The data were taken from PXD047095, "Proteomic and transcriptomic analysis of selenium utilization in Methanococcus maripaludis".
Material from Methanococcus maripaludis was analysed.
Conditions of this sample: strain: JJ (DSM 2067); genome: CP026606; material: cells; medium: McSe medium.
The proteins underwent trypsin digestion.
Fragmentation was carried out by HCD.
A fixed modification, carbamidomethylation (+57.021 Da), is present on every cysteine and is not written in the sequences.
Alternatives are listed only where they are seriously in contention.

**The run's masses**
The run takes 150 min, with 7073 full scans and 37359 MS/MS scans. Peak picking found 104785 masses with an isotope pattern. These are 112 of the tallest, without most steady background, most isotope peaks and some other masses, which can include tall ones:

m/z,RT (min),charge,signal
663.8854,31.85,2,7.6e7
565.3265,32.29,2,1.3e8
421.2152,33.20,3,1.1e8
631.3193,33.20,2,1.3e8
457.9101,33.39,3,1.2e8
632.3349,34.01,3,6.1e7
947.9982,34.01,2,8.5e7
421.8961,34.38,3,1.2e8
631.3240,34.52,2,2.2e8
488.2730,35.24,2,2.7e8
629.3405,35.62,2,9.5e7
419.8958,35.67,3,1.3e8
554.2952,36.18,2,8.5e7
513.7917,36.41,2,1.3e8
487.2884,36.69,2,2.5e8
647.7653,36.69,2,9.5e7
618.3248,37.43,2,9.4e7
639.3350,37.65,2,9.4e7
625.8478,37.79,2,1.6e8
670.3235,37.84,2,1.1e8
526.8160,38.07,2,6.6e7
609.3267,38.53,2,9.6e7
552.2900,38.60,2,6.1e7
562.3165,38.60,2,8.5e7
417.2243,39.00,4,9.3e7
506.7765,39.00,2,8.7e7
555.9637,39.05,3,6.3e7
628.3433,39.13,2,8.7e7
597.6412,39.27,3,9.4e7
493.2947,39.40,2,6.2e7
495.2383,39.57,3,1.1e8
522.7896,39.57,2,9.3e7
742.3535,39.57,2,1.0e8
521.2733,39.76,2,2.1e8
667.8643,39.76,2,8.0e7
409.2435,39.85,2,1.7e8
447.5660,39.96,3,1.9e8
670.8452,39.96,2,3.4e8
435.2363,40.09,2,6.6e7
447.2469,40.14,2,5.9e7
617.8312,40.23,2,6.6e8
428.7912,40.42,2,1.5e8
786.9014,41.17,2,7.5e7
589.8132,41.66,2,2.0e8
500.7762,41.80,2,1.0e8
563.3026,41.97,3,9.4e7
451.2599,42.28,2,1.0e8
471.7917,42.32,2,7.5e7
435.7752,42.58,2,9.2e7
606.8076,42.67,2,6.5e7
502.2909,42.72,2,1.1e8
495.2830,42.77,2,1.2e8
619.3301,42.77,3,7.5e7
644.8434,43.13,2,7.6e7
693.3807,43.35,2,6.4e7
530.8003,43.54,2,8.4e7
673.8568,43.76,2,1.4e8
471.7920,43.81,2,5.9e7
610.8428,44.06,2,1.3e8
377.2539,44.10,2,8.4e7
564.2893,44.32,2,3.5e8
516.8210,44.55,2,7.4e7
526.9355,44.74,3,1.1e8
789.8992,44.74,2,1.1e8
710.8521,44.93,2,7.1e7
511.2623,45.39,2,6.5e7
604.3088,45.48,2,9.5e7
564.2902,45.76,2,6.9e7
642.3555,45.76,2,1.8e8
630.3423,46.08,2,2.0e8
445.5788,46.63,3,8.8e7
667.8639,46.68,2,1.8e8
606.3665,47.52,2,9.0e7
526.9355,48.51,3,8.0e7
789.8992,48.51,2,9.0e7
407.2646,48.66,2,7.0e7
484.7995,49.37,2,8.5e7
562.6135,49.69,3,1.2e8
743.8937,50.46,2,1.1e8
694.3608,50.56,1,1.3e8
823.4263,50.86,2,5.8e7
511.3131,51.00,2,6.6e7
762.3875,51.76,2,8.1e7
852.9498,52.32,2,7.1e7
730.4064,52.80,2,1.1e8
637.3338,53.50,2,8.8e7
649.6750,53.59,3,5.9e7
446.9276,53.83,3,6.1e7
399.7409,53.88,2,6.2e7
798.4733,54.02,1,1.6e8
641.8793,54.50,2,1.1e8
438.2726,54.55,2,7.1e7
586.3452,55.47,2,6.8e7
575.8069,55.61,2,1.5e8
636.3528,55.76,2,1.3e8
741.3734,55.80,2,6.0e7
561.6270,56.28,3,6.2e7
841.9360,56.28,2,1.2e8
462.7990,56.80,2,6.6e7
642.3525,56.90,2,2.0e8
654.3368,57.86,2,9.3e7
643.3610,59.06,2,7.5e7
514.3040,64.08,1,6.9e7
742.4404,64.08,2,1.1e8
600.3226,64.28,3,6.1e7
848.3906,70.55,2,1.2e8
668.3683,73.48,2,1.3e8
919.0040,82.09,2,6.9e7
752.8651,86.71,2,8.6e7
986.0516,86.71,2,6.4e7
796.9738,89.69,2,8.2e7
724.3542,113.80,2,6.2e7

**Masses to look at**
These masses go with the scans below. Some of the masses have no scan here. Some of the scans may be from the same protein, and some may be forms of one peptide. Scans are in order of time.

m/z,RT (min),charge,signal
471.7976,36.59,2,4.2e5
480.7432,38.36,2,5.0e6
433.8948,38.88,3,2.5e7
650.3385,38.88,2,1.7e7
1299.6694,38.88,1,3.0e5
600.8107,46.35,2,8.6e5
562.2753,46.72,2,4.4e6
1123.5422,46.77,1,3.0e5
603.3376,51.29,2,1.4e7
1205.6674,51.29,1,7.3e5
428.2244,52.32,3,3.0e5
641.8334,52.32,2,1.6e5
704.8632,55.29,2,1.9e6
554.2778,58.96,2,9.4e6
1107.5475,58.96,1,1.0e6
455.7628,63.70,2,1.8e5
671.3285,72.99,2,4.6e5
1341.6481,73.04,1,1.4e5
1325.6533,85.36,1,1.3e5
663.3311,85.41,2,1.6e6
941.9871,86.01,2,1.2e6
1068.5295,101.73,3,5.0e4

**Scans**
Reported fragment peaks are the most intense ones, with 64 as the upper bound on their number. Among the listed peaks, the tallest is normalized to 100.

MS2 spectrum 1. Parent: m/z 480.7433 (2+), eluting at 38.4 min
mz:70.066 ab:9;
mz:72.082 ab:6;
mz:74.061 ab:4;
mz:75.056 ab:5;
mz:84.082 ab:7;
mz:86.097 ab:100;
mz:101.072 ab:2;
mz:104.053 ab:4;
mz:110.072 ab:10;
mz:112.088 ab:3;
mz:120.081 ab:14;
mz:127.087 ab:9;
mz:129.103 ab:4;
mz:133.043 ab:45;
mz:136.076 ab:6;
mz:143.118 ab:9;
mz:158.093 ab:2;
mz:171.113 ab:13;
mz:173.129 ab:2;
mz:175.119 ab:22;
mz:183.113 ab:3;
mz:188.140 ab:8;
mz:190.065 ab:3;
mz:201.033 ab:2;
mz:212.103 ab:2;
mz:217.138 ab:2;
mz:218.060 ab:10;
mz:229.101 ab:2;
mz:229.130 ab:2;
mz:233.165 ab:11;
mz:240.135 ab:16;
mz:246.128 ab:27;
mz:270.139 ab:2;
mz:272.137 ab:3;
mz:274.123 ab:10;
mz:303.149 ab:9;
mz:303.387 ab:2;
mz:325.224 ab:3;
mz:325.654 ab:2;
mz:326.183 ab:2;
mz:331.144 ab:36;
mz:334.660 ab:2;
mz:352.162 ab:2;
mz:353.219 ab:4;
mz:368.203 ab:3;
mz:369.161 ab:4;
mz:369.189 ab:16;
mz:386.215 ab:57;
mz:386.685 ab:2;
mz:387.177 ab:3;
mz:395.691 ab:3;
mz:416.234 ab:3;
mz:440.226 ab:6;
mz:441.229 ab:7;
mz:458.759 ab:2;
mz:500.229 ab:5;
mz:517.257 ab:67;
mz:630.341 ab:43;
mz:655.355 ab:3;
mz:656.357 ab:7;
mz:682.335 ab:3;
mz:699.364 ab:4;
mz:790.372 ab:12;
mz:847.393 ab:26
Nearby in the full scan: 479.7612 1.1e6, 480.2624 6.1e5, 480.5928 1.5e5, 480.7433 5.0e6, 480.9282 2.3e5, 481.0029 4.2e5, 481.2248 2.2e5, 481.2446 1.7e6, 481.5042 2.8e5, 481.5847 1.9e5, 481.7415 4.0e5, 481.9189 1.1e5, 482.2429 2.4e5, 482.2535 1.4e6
Explained peaks:
70.066 → Imm-P
86.097 → Imm-L/I
104.053 → Imm-M
112.088 → Imm-R-NH3
133.043 → Imm-C(cam)
143.118 → a2
158.093 → y1-NH3
171.113 → b2
175.119 → y1
190.065 → internal GC-CO
212.103 → internal PN
218.060 → internal GC
229.101 → internal MP
246.128 → internal CI-CO
272.137 → y2-NH3
274.123 → internal CI
303.149 → a3
331.144 → b3
368.203 → y3-H2O
369.189 → y3-NH3
386.215 → y3
387.177 → y6-NH3^2
395.691 → y6^2
500.229 → y4-NH3
517.257 → y4
630.341 → y5
790.372 → y6
847.393 → y7
Ranked matches:
* LGCIMPNR - 0.99

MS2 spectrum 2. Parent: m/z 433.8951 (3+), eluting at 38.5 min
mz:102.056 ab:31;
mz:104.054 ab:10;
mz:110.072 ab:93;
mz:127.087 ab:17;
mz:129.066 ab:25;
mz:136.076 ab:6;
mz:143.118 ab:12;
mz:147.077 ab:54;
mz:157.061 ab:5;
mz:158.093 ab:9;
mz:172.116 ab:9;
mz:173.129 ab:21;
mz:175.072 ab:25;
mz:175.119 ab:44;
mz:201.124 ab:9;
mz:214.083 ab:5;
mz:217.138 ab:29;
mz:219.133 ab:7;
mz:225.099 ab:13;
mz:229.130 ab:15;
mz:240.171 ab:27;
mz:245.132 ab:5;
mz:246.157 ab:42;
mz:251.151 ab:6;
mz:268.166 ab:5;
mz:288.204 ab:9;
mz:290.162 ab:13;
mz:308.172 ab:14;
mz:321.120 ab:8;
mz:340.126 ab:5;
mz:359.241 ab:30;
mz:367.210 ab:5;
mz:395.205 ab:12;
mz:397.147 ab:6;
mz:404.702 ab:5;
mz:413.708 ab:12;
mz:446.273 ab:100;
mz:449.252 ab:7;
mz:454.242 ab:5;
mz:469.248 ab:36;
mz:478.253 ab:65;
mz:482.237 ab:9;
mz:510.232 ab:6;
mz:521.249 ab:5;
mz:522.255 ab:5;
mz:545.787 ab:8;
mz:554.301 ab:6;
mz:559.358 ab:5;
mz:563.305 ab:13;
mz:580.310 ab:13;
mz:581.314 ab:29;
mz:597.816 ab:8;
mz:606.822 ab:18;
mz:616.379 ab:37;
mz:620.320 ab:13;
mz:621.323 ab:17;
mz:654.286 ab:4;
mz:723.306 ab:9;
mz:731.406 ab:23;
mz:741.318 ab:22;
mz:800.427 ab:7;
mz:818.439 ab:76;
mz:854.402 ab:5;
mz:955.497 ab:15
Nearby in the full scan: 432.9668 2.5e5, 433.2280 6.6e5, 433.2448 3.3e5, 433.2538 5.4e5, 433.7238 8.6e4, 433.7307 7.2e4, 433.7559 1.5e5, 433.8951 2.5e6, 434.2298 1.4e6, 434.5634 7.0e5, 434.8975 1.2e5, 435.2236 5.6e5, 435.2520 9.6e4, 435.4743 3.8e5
Explained peaks:
110.072 → Imm-H
147.077 → a2
157.061 → b2-H2O
158.093 → y1-NH3
173.129 → internal LS-CO
175.072 → b2
175.119 → y1
201.124 → internal LS
214.083 → b3-H2O
225.099 → internal HS
229.130 → y2-NH3
246.157 → y2
251.151 → internal IH
308.172 → internal GIH
340.126 → internal HSN[Deamidated]
359.241 → y3
395.205 → internal SGIH
397.147 → internal HSN[Deamidated]G
446.273 → y4
454.242 → a5
469.248 → y9-H2O^2
478.253 → y9^2
482.237 → b5
554.301 → y11-H2O^2
559.358 → y5
563.305 → y11^2
597.816 → y12-H2O^2
606.822 → y12^2
616.379 → y6
723.306 → b8-H2O
731.406 → y7
741.318 → b8
800.427 → y8-H2O
818.439 → y8
854.402 → b9
955.497 → y9
Ranked matches:
* SSGIHSN[Deamidated]GLSLAR - 0.99

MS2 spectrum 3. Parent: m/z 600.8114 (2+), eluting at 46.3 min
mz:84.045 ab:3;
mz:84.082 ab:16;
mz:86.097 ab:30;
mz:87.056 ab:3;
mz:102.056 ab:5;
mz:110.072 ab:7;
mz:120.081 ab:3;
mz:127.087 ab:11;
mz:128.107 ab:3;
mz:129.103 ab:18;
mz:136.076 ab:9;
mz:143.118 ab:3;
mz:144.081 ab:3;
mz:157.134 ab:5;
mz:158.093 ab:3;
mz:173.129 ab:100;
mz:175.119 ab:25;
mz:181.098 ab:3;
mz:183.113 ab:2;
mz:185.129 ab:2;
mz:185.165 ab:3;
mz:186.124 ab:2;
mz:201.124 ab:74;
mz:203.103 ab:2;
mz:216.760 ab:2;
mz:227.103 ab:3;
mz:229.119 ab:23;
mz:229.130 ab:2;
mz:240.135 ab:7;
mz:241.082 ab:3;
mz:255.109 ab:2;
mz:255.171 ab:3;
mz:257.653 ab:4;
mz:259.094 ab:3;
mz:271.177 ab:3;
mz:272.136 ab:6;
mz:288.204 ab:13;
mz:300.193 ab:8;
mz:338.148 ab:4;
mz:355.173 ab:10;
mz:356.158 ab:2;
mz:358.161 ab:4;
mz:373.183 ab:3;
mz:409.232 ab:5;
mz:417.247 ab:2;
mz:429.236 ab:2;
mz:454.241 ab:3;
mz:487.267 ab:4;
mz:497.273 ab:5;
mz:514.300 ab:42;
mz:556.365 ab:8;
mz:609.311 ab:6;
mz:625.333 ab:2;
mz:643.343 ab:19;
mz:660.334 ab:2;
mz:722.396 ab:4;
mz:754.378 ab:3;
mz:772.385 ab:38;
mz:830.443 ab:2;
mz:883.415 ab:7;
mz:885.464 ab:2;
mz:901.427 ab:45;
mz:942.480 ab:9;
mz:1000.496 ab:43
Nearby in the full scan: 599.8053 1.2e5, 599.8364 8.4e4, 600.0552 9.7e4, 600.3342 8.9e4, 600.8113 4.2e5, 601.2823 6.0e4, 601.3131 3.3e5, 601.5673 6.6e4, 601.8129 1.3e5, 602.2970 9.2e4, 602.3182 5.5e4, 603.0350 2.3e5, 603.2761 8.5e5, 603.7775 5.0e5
Explained peaks:
84.045 → Imm-E-H2O
86.097 → Imm-L/I
102.056 → Imm-E
158.093 → y1-NH3
173.129 → a2
175.119 → y1
183.113 → b2-H2O
201.124 → b2
227.103 → internal EP
229.119 → internal VE
241.082 → internal EE-H2O
259.094 → internal EE
271.177 → y2-NH3
288.204 → y2
300.193 → b3
358.161 → internal VEE
417.247 → y3
429.236 → b4
497.273 → y4-NH3
514.300 → y4
625.333 → y5-H2O
643.343 → y5
754.378 → y6-H2O
772.385 → y6
883.415 → y7-H2O
901.427 → y7
1000.496 → y8
Ranked matches:
* SIVEEEPELR - 0.99

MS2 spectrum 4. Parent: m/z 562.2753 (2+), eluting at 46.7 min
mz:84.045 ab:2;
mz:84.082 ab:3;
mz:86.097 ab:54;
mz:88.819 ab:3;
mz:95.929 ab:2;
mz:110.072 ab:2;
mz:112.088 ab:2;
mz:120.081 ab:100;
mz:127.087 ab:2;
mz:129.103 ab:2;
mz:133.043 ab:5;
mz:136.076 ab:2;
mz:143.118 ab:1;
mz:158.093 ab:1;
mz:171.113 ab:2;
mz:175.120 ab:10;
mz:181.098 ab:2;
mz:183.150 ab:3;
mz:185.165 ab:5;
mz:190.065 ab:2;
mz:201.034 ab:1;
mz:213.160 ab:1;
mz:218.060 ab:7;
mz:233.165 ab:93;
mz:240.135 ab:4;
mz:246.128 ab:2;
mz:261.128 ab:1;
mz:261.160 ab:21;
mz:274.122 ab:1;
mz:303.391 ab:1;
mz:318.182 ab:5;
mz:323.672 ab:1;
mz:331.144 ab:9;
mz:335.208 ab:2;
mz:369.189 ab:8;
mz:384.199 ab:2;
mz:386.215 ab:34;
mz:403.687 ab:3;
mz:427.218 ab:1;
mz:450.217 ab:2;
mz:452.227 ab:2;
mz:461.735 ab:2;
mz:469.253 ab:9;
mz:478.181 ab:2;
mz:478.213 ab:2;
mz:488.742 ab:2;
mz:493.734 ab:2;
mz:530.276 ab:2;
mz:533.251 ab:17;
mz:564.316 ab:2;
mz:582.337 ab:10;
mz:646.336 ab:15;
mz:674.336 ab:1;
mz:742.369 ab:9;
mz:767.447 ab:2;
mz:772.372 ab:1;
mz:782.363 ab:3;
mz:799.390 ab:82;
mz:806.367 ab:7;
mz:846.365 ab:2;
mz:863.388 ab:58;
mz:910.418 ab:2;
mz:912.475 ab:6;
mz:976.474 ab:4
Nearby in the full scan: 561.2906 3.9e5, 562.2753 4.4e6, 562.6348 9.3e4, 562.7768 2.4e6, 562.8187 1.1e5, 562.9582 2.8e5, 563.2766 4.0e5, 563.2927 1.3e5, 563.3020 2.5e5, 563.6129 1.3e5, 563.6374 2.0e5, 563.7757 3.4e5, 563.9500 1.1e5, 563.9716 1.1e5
Explained peaks:
86.097 → Imm-L/I
112.088 → Imm-R-NH3
120.081 → Imm-F
133.043 → Imm-C(cam)
143.118 → internal LG-CO
158.093 → y1-NH3
171.113 → internal LG
175.120 → y1
190.065 → internal GC-CO
218.060 → internal GC
233.165 → a2
246.128 → internal CI-CO
261.128 → internal IM[Oxidation]
261.160 → b2
274.122 → internal CI
318.182 → b3
323.672 → y5^2
331.144 → internal LGC
369.189 → y3-NH3
386.215 → y3
403.687 → y6^2
450.217 → a4
469.253 → y4-CH4SO
478.181 → internal GCIM[Oxidation]
478.213 → b4
488.742 → y8^2
530.276 → precursor-CH4SO^2
533.251 → y4
582.337 → y5-CH4SO
646.336 → y5
674.336 → b6-CH4SO
742.369 → y6-CH4SO
799.390 → y7-CH4SO
806.367 → y6
846.365 → y7-NH3
863.388 → y7
912.475 → y8-CH4SO
976.474 → y8
Ranked matches:
* FLGCIM[Oxidation]PNR - 0.99

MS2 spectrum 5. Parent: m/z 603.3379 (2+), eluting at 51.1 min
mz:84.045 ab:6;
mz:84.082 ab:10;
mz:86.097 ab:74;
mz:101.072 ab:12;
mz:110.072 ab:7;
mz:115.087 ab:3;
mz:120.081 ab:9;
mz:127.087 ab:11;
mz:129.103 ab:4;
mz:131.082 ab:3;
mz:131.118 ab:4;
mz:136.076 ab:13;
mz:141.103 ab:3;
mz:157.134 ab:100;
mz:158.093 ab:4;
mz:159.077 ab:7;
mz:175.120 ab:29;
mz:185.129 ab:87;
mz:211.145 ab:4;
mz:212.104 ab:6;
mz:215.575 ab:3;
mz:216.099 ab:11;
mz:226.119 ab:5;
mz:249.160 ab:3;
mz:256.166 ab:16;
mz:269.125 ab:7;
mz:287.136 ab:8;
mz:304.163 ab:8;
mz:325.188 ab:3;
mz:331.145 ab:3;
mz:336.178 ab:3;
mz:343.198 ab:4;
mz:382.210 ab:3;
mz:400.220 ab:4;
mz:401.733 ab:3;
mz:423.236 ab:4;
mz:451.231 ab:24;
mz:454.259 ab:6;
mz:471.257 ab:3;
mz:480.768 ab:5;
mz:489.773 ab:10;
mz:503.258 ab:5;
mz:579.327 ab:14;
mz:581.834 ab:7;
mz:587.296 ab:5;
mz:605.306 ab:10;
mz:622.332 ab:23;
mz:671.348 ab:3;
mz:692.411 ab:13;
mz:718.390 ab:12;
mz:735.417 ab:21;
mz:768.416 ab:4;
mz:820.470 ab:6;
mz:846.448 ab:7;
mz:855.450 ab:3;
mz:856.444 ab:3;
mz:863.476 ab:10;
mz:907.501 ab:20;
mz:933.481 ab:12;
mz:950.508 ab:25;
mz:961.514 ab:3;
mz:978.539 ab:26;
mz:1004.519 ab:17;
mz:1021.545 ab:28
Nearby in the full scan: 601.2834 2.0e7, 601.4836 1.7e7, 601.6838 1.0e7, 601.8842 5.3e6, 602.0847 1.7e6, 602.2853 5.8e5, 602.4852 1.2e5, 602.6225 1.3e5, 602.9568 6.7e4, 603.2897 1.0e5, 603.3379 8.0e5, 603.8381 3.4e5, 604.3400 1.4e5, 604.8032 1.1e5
Explained peaks:
84.045 → Imm-E-H2O
86.097 → Imm-L/I
101.072 → Imm-Q
120.081 → Imm-F
131.082 → internal AS-CO
157.134 → a2
158.093 → y1-NH3
159.077 → internal AS
175.120 → y1
185.129 → b2
216.099 → internal SQ
256.166 → b3
287.136 → y2-NH3
304.163 → y2
325.188 → b4-H2O
343.198 → b4
400.220 → internal LASQ
423.236 → y6-H2O^2
451.231 → y3
471.257 → b5
605.306 → y4-NH3
622.332 → y4
718.390 → y5-NH3
735.417 → y5
846.448 → y6-NH3
863.476 → y6
933.481 → y7-NH3
950.508 → y7
1004.519 → y8-NH3
1021.545 → y8
Ranked matches:
* ALASQIK[Carbamyl]FER - 0.90

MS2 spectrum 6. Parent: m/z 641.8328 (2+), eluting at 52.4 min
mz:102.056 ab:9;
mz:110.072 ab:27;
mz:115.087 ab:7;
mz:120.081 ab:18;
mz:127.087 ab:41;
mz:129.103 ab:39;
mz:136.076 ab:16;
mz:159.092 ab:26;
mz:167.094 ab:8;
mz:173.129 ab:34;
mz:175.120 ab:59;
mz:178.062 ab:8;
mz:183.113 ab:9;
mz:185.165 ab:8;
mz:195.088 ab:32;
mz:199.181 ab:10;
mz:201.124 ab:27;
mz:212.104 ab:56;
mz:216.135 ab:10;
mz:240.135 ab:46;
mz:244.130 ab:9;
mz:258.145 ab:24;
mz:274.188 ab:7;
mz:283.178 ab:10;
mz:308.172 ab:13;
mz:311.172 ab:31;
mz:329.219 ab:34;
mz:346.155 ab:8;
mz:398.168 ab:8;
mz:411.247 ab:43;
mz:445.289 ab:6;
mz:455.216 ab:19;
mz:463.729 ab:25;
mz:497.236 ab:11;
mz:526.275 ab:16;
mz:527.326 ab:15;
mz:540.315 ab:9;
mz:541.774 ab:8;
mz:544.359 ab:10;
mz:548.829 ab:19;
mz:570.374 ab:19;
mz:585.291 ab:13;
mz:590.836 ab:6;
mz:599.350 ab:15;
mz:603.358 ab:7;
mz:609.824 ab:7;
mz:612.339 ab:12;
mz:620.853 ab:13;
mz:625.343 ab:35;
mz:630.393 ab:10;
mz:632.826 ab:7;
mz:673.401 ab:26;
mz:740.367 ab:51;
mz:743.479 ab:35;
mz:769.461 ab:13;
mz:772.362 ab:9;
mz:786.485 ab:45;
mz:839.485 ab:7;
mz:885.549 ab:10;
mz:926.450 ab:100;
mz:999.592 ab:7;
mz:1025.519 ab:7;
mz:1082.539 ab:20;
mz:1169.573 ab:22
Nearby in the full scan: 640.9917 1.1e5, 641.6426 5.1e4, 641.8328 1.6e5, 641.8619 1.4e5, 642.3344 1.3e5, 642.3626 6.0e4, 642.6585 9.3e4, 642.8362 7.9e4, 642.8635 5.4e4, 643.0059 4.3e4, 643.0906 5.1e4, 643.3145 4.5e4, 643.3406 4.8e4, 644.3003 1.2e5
Explained peaks:
110.072 → Imm-H
159.092 → Imm-W
173.129 → a2
175.120 → y1
183.113 → b2-H2O
201.124 → b2
240.135 → b3-H2O
244.130 → internal SGV
258.145 → b3
274.188 → y2
411.247 → y3
455.216 → y7-NH3^2
463.729 → y7^2
526.275 → y4
541.774 → y9^2
585.291 → y10^2
625.343 → y5
632.826 → precursor-H2O^2
740.367 → y6
926.450 → y7
1025.519 → y8
1082.539 → y9
1169.573 → y10
Ranked matches:
* ISGVWDVDHVR - 0.99

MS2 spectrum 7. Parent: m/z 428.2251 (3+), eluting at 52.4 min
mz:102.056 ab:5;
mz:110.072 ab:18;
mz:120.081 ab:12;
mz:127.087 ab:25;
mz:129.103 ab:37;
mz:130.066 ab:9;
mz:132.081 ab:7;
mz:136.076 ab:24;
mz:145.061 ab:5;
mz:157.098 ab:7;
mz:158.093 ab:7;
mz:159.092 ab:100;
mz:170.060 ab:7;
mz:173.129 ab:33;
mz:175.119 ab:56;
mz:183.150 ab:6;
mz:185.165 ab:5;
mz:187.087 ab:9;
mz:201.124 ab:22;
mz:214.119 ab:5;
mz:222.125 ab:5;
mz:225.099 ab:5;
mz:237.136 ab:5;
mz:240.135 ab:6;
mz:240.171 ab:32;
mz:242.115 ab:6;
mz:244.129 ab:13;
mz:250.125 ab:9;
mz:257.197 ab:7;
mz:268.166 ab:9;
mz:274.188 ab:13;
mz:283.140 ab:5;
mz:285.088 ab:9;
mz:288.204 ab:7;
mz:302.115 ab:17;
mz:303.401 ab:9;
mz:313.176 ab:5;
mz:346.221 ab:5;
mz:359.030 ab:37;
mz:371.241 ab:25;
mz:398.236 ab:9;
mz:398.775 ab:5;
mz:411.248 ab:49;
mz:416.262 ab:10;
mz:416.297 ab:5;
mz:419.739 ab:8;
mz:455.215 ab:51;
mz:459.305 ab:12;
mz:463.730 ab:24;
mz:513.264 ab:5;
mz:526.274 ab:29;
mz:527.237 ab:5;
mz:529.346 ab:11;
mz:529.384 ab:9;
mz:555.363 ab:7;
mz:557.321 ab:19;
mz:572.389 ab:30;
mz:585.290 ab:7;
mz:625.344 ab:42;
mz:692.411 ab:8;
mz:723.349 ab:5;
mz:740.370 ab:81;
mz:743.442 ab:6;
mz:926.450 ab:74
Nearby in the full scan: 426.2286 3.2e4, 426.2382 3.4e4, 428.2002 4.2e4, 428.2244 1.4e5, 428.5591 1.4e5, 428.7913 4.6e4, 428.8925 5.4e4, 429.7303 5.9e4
The same neutral mass as scan 6, in a different charge state and at about the same time. The peaks in common include scan 6's y2, y3, y4, y5, y6, y7, y7^2 and y10^2.
Explained peaks:
110.072 → Imm-H
129.103 → internal GV-CO
145.061 → internal SG
157.098 → internal GV
158.093 → y1-NH3
159.092 → Imm-W
173.129 → a2
175.119 → y1
201.124 → b2
237.136 → internal HV
240.135 → b3-H2O
244.129 → internal SGV
274.188 → y2
302.115 → internal WD
313.176 → y5^2
411.248 → y3
455.215 → y7-NH3^2
463.730 → y7^2
513.264 → y8^2
526.274 → y4
585.290 → y10^2
625.344 → y5
723.349 → y6-NH3
740.370 → y6
926.450 → y7
Ranked matches:
* ISGVWDVDHVR - 0.99

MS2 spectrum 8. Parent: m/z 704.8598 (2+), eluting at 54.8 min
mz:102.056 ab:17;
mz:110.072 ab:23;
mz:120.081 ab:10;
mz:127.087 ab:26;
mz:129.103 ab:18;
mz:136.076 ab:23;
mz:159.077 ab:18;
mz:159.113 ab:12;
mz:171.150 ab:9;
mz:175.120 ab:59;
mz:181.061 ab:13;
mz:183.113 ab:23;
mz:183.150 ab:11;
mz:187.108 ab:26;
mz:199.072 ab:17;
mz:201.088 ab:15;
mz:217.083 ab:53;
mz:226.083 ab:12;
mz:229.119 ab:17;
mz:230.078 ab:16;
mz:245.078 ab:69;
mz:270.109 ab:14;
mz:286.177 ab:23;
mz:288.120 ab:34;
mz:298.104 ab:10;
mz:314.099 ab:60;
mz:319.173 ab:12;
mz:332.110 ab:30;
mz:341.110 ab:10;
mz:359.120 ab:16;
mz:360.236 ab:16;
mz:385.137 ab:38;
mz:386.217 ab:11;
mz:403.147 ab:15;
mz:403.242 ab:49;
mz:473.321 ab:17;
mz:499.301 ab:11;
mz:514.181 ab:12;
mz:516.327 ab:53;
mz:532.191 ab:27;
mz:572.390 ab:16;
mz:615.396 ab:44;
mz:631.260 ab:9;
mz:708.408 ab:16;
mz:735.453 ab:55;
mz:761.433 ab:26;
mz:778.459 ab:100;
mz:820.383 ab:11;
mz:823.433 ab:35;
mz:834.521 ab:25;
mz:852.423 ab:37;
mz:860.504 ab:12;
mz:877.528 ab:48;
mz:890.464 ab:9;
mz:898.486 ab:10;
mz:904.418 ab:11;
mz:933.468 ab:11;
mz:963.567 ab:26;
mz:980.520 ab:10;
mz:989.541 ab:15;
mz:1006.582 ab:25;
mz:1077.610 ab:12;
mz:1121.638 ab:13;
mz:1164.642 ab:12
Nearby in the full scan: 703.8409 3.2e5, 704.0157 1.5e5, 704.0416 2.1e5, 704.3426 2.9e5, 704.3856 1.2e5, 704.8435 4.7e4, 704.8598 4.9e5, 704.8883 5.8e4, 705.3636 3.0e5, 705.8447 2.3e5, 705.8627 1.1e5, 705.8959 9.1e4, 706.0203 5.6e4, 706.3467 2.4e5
Explained peaks:
102.056 → Imm-E
136.076 → Imm-Y
159.077 → internal SA
175.120 → y1
201.088 → internal AE
217.083 → a2
229.119 → internal EV
245.078 → b2
270.109 → internal ESA-H2O
288.120 → internal ESA
314.099 → b3-H2O
332.110 → b3
385.137 → b4-H2O
386.217 → y3-NH3
403.147 → b4
403.242 → y3
499.301 → y4-NH3
514.181 → b5-H2O
516.327 → y4
532.191 → b5
615.396 → y5
631.260 → b6
761.433 → y6-NH3
778.459 → y6
860.504 → y7-NH3
877.528 → y7
989.541 → y8-NH3
1077.610 → y9
1164.642 → y10
Ranked matches:
* DESAEVYVIGK[Carbamyl]R - 0.90

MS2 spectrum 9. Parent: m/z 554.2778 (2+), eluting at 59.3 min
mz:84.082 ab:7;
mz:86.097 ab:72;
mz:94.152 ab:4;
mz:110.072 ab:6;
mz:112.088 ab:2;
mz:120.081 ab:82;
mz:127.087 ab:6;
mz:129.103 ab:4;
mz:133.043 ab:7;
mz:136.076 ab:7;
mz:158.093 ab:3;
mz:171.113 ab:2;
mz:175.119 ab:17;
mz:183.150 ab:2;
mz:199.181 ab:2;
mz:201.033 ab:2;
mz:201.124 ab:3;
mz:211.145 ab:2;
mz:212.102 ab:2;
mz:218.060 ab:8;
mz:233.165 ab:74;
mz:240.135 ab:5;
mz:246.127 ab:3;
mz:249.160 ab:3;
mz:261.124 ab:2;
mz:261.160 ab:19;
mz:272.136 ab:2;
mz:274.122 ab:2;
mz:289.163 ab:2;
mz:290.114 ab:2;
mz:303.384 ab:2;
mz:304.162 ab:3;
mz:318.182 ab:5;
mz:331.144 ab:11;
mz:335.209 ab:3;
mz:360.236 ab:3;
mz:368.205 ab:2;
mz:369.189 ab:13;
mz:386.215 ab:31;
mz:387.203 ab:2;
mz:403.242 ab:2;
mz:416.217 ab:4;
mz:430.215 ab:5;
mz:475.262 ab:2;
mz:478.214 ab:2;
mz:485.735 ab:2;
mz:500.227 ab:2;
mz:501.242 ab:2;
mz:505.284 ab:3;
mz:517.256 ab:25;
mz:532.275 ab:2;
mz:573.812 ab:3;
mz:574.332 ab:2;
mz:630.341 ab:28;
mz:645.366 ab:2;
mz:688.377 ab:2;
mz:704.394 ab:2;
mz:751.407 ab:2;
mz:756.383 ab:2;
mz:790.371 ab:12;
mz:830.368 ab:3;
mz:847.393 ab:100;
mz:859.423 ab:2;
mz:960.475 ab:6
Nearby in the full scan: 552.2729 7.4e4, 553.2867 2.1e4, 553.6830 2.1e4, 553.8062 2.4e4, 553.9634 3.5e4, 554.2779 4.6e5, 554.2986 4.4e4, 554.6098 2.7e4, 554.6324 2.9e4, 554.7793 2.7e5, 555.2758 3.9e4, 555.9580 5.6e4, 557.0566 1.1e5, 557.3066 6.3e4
Relative to scan 4, this peptide measures about 16.00 Da lighter. Recurring here: scan 4's b2, b3, b4, y1 and y3. Shifted by that mass: that scan's y4 to 517.256, y5 to 630.341, y6 to 790.371, y7 to 847.393, y8 to 960.475.
Explained peaks:
86.097 → Imm-L/I
112.088 → Imm-R-NH3
120.081 → Imm-F
133.043 → Imm-C(cam)
158.093 → y1-NH3
171.113 → internal LG
175.119 → y1
212.102 → internal PN
218.060 → internal GC
233.165 → a2
246.127 → internal CI-CO
261.160 → b2
272.136 → y2-NH3
274.122 → internal CI
289.163 → y2
318.182 → b3
331.144 → internal LGC
368.205 → y3-H2O
369.189 → y3-NH3
386.215 → y3
478.214 → b4
500.227 → y4-NH3
517.256 → y4
630.341 → y5
790.371 → y6
830.368 → y7-NH3
847.393 → y7
960.475 → y8
Ranked matches:
* FLGCIMPNR - 0.99

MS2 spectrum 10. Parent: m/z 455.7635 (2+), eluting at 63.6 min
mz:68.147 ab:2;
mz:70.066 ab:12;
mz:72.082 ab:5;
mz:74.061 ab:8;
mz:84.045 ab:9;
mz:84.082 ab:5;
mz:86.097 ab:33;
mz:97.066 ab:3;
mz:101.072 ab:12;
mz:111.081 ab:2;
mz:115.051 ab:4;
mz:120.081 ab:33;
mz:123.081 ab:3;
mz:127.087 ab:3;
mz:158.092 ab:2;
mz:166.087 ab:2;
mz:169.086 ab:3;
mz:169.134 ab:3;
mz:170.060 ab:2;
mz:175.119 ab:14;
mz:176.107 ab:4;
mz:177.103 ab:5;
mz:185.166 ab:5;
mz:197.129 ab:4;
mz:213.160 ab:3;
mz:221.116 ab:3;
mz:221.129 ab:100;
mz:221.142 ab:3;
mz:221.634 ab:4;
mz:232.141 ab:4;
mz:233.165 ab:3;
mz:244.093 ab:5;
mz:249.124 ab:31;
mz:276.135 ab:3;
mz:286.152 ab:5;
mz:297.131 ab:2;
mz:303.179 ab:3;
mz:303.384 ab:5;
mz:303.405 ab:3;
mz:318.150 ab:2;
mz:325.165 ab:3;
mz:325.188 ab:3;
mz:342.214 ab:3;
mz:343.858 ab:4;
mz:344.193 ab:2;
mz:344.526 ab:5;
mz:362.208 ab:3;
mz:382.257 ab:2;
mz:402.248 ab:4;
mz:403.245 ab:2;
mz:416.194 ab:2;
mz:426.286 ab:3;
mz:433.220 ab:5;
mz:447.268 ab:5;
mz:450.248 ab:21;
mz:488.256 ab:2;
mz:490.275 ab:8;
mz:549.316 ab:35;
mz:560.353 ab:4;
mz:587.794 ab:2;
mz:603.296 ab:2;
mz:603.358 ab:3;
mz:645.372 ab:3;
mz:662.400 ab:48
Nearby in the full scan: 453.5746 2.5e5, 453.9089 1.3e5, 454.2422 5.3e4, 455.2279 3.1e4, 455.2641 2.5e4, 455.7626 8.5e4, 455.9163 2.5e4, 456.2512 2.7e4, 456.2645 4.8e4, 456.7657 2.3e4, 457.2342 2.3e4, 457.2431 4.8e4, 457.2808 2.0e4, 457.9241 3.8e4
Explained peaks:
72.082 → Imm-V
74.061 → a1
84.045 → Imm-Q-NH3
86.097 → Imm-L/I
101.072 → Imm-Q
120.081 → Imm-F
158.092 → y1-NH3
175.119 → y1
185.166 → internal LV-CO
213.160 → internal LV
221.129 → a2
249.124 → b2
276.135 → internal FQ
286.152 → y2-NH3
303.179 → y2
362.208 → b3
433.220 → y3-NH3
450.248 → y3
549.316 → y4
645.372 → y5-NH3
662.400 → y5
Ranked matches:
* TFLVFQR - 0.99

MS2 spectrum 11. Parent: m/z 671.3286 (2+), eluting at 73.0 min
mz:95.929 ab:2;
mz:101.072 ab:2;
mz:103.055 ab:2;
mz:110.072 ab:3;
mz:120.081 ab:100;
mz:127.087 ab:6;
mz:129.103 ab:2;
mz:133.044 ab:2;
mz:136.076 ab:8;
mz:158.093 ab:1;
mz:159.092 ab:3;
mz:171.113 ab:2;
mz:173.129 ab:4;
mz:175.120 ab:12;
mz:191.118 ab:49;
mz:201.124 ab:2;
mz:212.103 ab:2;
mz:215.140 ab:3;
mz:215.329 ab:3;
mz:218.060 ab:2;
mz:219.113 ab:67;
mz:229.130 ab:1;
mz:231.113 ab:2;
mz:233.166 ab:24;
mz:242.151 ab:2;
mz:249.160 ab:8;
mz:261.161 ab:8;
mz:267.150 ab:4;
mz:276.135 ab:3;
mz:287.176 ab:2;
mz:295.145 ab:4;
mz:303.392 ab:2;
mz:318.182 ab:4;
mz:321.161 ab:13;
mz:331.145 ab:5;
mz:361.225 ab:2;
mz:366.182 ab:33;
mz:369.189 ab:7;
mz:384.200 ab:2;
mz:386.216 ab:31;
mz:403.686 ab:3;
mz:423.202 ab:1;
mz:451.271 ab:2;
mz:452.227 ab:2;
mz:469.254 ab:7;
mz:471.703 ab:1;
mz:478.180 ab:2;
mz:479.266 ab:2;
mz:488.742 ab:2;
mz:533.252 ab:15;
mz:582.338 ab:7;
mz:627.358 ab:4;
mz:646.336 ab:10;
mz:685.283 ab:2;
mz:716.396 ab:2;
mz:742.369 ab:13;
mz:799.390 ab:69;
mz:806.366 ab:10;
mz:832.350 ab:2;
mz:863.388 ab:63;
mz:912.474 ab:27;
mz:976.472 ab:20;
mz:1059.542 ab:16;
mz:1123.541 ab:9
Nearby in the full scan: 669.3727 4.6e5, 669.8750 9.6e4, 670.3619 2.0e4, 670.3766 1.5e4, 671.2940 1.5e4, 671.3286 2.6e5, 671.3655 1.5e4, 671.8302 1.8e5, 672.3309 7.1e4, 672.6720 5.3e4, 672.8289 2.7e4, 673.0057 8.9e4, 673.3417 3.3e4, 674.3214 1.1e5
Compared with scan 4, this peptide measures about 218.11 Da heavier. The peaks in common include scan 4's y3, y4, y5, y6, y6^2, y7, y8 and y8^2. Moved by the same mass: scan 4's b2 to 479.266 (b4 here).
Explained peaks:
120.081 → Imm-F
133.044 → Imm-C(cam)
158.093 → y1-NH3
171.113 → internal LG
175.120 → y1
191.118 → a2
212.103 → internal PN
218.060 → internal GC
219.113 → b2
233.166 → internal FL-CO
261.161 → internal FL
267.150 → internal FF-CO
295.145 → internal FF
318.182 → internal FLG
331.145 → internal LGC
366.182 → b3
369.189 → y3-NH3
386.216 → y3
403.686 → y6^2
451.271 → a4
469.254 → y4-CH4SO
478.180 → internal GCIM[Oxidation]
479.266 → b4
488.742 → y8^2
533.252 → y4
582.338 → y5-CH4SO
646.336 → y5
742.369 → y6-CH4SO
799.390 → y7-CH4SO
806.366 → y6
863.388 → y7
912.474 → y8-CH4SO
976.472 → y8
1059.542 → y9-CH4SO
1123.541 → y9
Ranked matches:
* AFFLGCIM[Oxidation]PNR - 0.99

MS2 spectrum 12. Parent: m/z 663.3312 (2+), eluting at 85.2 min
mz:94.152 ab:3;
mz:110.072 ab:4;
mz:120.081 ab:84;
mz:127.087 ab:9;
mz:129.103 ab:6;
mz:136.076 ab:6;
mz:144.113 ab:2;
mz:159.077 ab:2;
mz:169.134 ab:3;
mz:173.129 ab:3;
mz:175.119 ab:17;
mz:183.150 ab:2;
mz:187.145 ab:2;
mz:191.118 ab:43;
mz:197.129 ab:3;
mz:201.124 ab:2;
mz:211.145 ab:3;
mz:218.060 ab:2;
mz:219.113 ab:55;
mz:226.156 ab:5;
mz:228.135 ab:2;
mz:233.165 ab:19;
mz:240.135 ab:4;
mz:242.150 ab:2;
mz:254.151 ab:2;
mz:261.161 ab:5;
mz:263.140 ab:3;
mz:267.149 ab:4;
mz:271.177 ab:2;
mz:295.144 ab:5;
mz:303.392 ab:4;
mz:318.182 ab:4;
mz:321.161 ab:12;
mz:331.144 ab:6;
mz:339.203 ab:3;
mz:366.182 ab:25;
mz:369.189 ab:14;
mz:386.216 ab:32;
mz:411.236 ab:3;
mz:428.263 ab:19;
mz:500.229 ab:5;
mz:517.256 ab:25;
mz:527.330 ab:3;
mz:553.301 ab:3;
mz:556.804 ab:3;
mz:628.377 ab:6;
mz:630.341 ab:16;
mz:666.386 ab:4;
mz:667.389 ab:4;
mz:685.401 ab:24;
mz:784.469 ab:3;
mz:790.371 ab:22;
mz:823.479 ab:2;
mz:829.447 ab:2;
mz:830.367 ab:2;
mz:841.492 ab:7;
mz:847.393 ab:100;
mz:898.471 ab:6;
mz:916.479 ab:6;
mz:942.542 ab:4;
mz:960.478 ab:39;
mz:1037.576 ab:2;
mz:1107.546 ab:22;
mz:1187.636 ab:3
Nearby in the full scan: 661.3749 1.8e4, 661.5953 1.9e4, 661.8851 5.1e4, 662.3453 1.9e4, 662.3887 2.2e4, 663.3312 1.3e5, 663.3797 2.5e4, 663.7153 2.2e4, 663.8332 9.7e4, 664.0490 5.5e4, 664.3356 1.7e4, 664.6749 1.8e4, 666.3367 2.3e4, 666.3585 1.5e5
Compared with scan 11, the neutral mass is about 15.99 Da lighter. Shared peaks include scan 11's b2, b3, y1 and y3. Shifted by that mass: that scan's y4 to 517.256, y5 to 630.341, y6 to 790.371, y7 to 847.393, y8 to 960.478.
Explained peaks:
120.081 → Imm-F
175.119 → y1
191.118 → a2
218.060 → internal GC
219.113 → b2
233.165 → internal FL-CO
261.161 → internal FL
267.149 → internal FF-CO
295.144 → internal FF
318.182 → internal FLG
331.144 → internal LGC
366.182 → b3
369.189 → y3-NH3
386.216 → y3
500.229 → y4-NH3
517.256 → y4
630.341 → y5
790.371 → y6
830.367 → y7-NH3
847.393 → y7
960.478 → y8
1107.546 → y9
Ranked matches:
* AFFLGCIMPNR - 0.99

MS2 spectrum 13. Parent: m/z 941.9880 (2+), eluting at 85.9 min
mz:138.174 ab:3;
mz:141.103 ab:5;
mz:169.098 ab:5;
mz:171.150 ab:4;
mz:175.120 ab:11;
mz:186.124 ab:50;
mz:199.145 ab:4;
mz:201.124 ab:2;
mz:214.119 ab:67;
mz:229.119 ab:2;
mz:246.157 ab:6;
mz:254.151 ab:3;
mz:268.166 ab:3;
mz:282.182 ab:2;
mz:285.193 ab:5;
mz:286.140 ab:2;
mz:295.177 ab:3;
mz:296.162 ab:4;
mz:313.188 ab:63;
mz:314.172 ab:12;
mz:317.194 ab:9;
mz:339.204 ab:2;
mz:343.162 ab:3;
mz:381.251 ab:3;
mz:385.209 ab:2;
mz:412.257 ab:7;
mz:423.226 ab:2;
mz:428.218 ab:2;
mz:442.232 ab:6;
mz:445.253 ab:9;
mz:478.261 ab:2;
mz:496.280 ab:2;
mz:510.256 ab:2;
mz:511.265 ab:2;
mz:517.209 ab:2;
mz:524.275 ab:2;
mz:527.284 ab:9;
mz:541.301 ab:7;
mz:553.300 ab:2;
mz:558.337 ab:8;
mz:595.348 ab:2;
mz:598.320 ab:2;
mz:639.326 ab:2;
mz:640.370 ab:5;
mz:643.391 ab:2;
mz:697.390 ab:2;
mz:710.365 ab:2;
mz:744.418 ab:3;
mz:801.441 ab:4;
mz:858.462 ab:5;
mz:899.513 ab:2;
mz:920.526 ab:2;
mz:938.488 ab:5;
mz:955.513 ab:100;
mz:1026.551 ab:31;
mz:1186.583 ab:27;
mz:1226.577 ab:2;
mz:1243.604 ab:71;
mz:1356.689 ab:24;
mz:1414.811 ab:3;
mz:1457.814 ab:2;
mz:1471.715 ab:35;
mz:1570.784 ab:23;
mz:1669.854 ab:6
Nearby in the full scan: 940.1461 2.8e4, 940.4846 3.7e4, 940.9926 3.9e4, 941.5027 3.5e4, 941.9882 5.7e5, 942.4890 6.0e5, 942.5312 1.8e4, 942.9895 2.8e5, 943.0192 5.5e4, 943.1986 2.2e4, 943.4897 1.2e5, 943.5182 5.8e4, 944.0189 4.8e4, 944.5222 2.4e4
Explained peaks:
141.103 → internal AP-CO
169.098 → internal AP
171.150 → internal VV-CO
175.120 → y1
186.124 → a2
199.145 → internal VV
201.124 → internal DL-CO
214.119 → b2
229.119 → internal DL
246.157 → y2
285.193 → a3
286.140 → internal DLG
295.177 → b3-H2O
296.162 → b3-NH3
313.188 → b3
314.172 → internal VVD
317.194 → y3
385.209 → internal VDLG
412.257 → b4
445.253 → y4
478.261 → y9^2
510.256 → b5-NH3
511.265 → internal PGGWL
527.284 → b5
558.337 → y5
639.326 → internal PGGWLQ
640.370 → b6
697.390 → b7
744.418 → y6
801.441 → y7
858.462 → y8
938.488 → y9-NH3
955.513 → y9
1026.551 → y10
1186.583 → y11
1226.577 → y12-NH3
1243.604 → y12
1356.689 → y13
1471.715 → y14
1570.784 → y15
1669.854 → y16
Ranked matches:
* NVVVDLGCAPGGWLQAAR - 0.99

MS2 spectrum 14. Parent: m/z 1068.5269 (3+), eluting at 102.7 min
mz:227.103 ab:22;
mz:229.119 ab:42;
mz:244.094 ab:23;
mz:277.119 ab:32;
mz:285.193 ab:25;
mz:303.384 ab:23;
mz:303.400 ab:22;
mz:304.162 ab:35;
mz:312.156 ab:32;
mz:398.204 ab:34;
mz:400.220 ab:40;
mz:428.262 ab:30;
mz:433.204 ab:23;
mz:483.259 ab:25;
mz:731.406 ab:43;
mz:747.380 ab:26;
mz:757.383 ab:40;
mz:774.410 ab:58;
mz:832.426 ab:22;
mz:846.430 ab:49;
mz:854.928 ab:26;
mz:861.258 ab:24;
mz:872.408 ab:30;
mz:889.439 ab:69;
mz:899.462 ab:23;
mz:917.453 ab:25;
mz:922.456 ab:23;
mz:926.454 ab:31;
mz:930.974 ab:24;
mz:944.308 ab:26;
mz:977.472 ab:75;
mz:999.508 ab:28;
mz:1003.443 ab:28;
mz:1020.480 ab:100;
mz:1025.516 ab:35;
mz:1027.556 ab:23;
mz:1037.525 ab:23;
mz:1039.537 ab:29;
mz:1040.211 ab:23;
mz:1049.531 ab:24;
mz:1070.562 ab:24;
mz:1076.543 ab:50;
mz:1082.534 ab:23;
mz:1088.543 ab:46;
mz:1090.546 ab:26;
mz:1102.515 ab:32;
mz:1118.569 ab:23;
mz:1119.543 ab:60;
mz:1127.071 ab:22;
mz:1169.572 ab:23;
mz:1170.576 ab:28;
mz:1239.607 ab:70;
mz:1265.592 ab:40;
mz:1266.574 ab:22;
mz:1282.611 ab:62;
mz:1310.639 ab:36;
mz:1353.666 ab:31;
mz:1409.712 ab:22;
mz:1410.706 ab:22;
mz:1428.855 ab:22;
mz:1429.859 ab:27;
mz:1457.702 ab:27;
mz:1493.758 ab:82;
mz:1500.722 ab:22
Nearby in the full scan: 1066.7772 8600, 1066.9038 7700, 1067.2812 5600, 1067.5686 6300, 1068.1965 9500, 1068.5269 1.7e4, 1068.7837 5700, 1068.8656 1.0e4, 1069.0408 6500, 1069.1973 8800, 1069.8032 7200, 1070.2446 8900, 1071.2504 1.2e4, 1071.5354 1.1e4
Explained peaks:
229.119 → b2
747.380 → y13^2
926.454 → y7
1020.480 → y18^2
1025.516 → y8
1082.534 → y9
1169.572 → y10
1170.576 → y10 M+1
1493.758 → y13
Ranked matches:
* DLLPE[Carboxy]KPDVIICDASPNISGVWDVDHVR - 0.30
* other - 0.70

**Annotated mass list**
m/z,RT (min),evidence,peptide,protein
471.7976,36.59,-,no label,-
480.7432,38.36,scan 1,LGCIMPNR,hdrB2
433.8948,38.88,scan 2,SSGIHSN[Deamidated]GLSLAR,purM
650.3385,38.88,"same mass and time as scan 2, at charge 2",SSGIHSN[Deamidated]GLSLAR,purM
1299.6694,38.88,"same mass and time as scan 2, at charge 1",SSGIHSN[Deamidated]GLSLAR,purM
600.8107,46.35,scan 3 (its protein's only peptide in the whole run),SIVEEEPELR,Antitoxin component of RelBE/YafQ-DinJ toxin-antitoxin module (A0A2L1CAA3) (rests on one peptide)
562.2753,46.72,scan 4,FLGCIM[Oxidation]PNR,hdrB2
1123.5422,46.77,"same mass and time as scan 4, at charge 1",FLGCIM[Oxidation]PNR,hdrB2
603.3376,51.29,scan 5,ALASQIK[Carbamyl]FER,purM
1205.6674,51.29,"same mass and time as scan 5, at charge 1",ALASQIK[Carbamyl]FER,purM
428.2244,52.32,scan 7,ISGVWDVDHVR,rlmE
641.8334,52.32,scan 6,ISGVWDVDHVR,rlmE
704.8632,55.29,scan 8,DESAEVYVIGK[Carbamyl]R,rlmE
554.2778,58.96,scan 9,FLGCIMPNR,hdrB2
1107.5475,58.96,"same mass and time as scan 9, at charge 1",FLGCIMPNR,hdrB2
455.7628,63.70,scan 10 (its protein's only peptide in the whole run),TFLVFQR,Uncharacterized protein (A0A2L1C9C2) (rests on one peptide)
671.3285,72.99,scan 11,AFFLGCIM[Oxidation]PNR,hdrB2
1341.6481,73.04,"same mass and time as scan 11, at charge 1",AFFLGCIM[Oxidation]PNR,hdrB2
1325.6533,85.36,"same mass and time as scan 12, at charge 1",AFFLGCIMPNR,hdrB2
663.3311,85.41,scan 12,AFFLGCIMPNR,hdrB2
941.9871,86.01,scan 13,NVVVDLGCAPGGWLQAAR,rlmE
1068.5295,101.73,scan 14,DLLPE[Carboxy]KPDVIICDASPNISGVWDVDHVR (only a guess),"rlmE, if the peptide is right"

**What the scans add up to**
- Scans 1, 4, 9, 11 and 12: 3 peptides of H(2)/formate:CoB-CoM heterodisulfide,ferredoxin reductase subunit B2 (hdrB2, Q6LYD8). These scans cover residues 4-14 of its 293 residues.
- Scans 2 and 5: 2 peptides of Phosphoribosylformylglycinamidine cyclo-ligase (purM, Q6LXU3). These scans cover residues 20-29 and 177-189 of its 349 residues.
- Scans 6, 7, 8 and 13: 3 peptides of Ribosomal RNA large subunit methyltransferase E (rlmE, Q6LZL8). These scans cover residues 48-65, 125-135 and 191-202 of its 258 residues. Scan 14 may belong here too.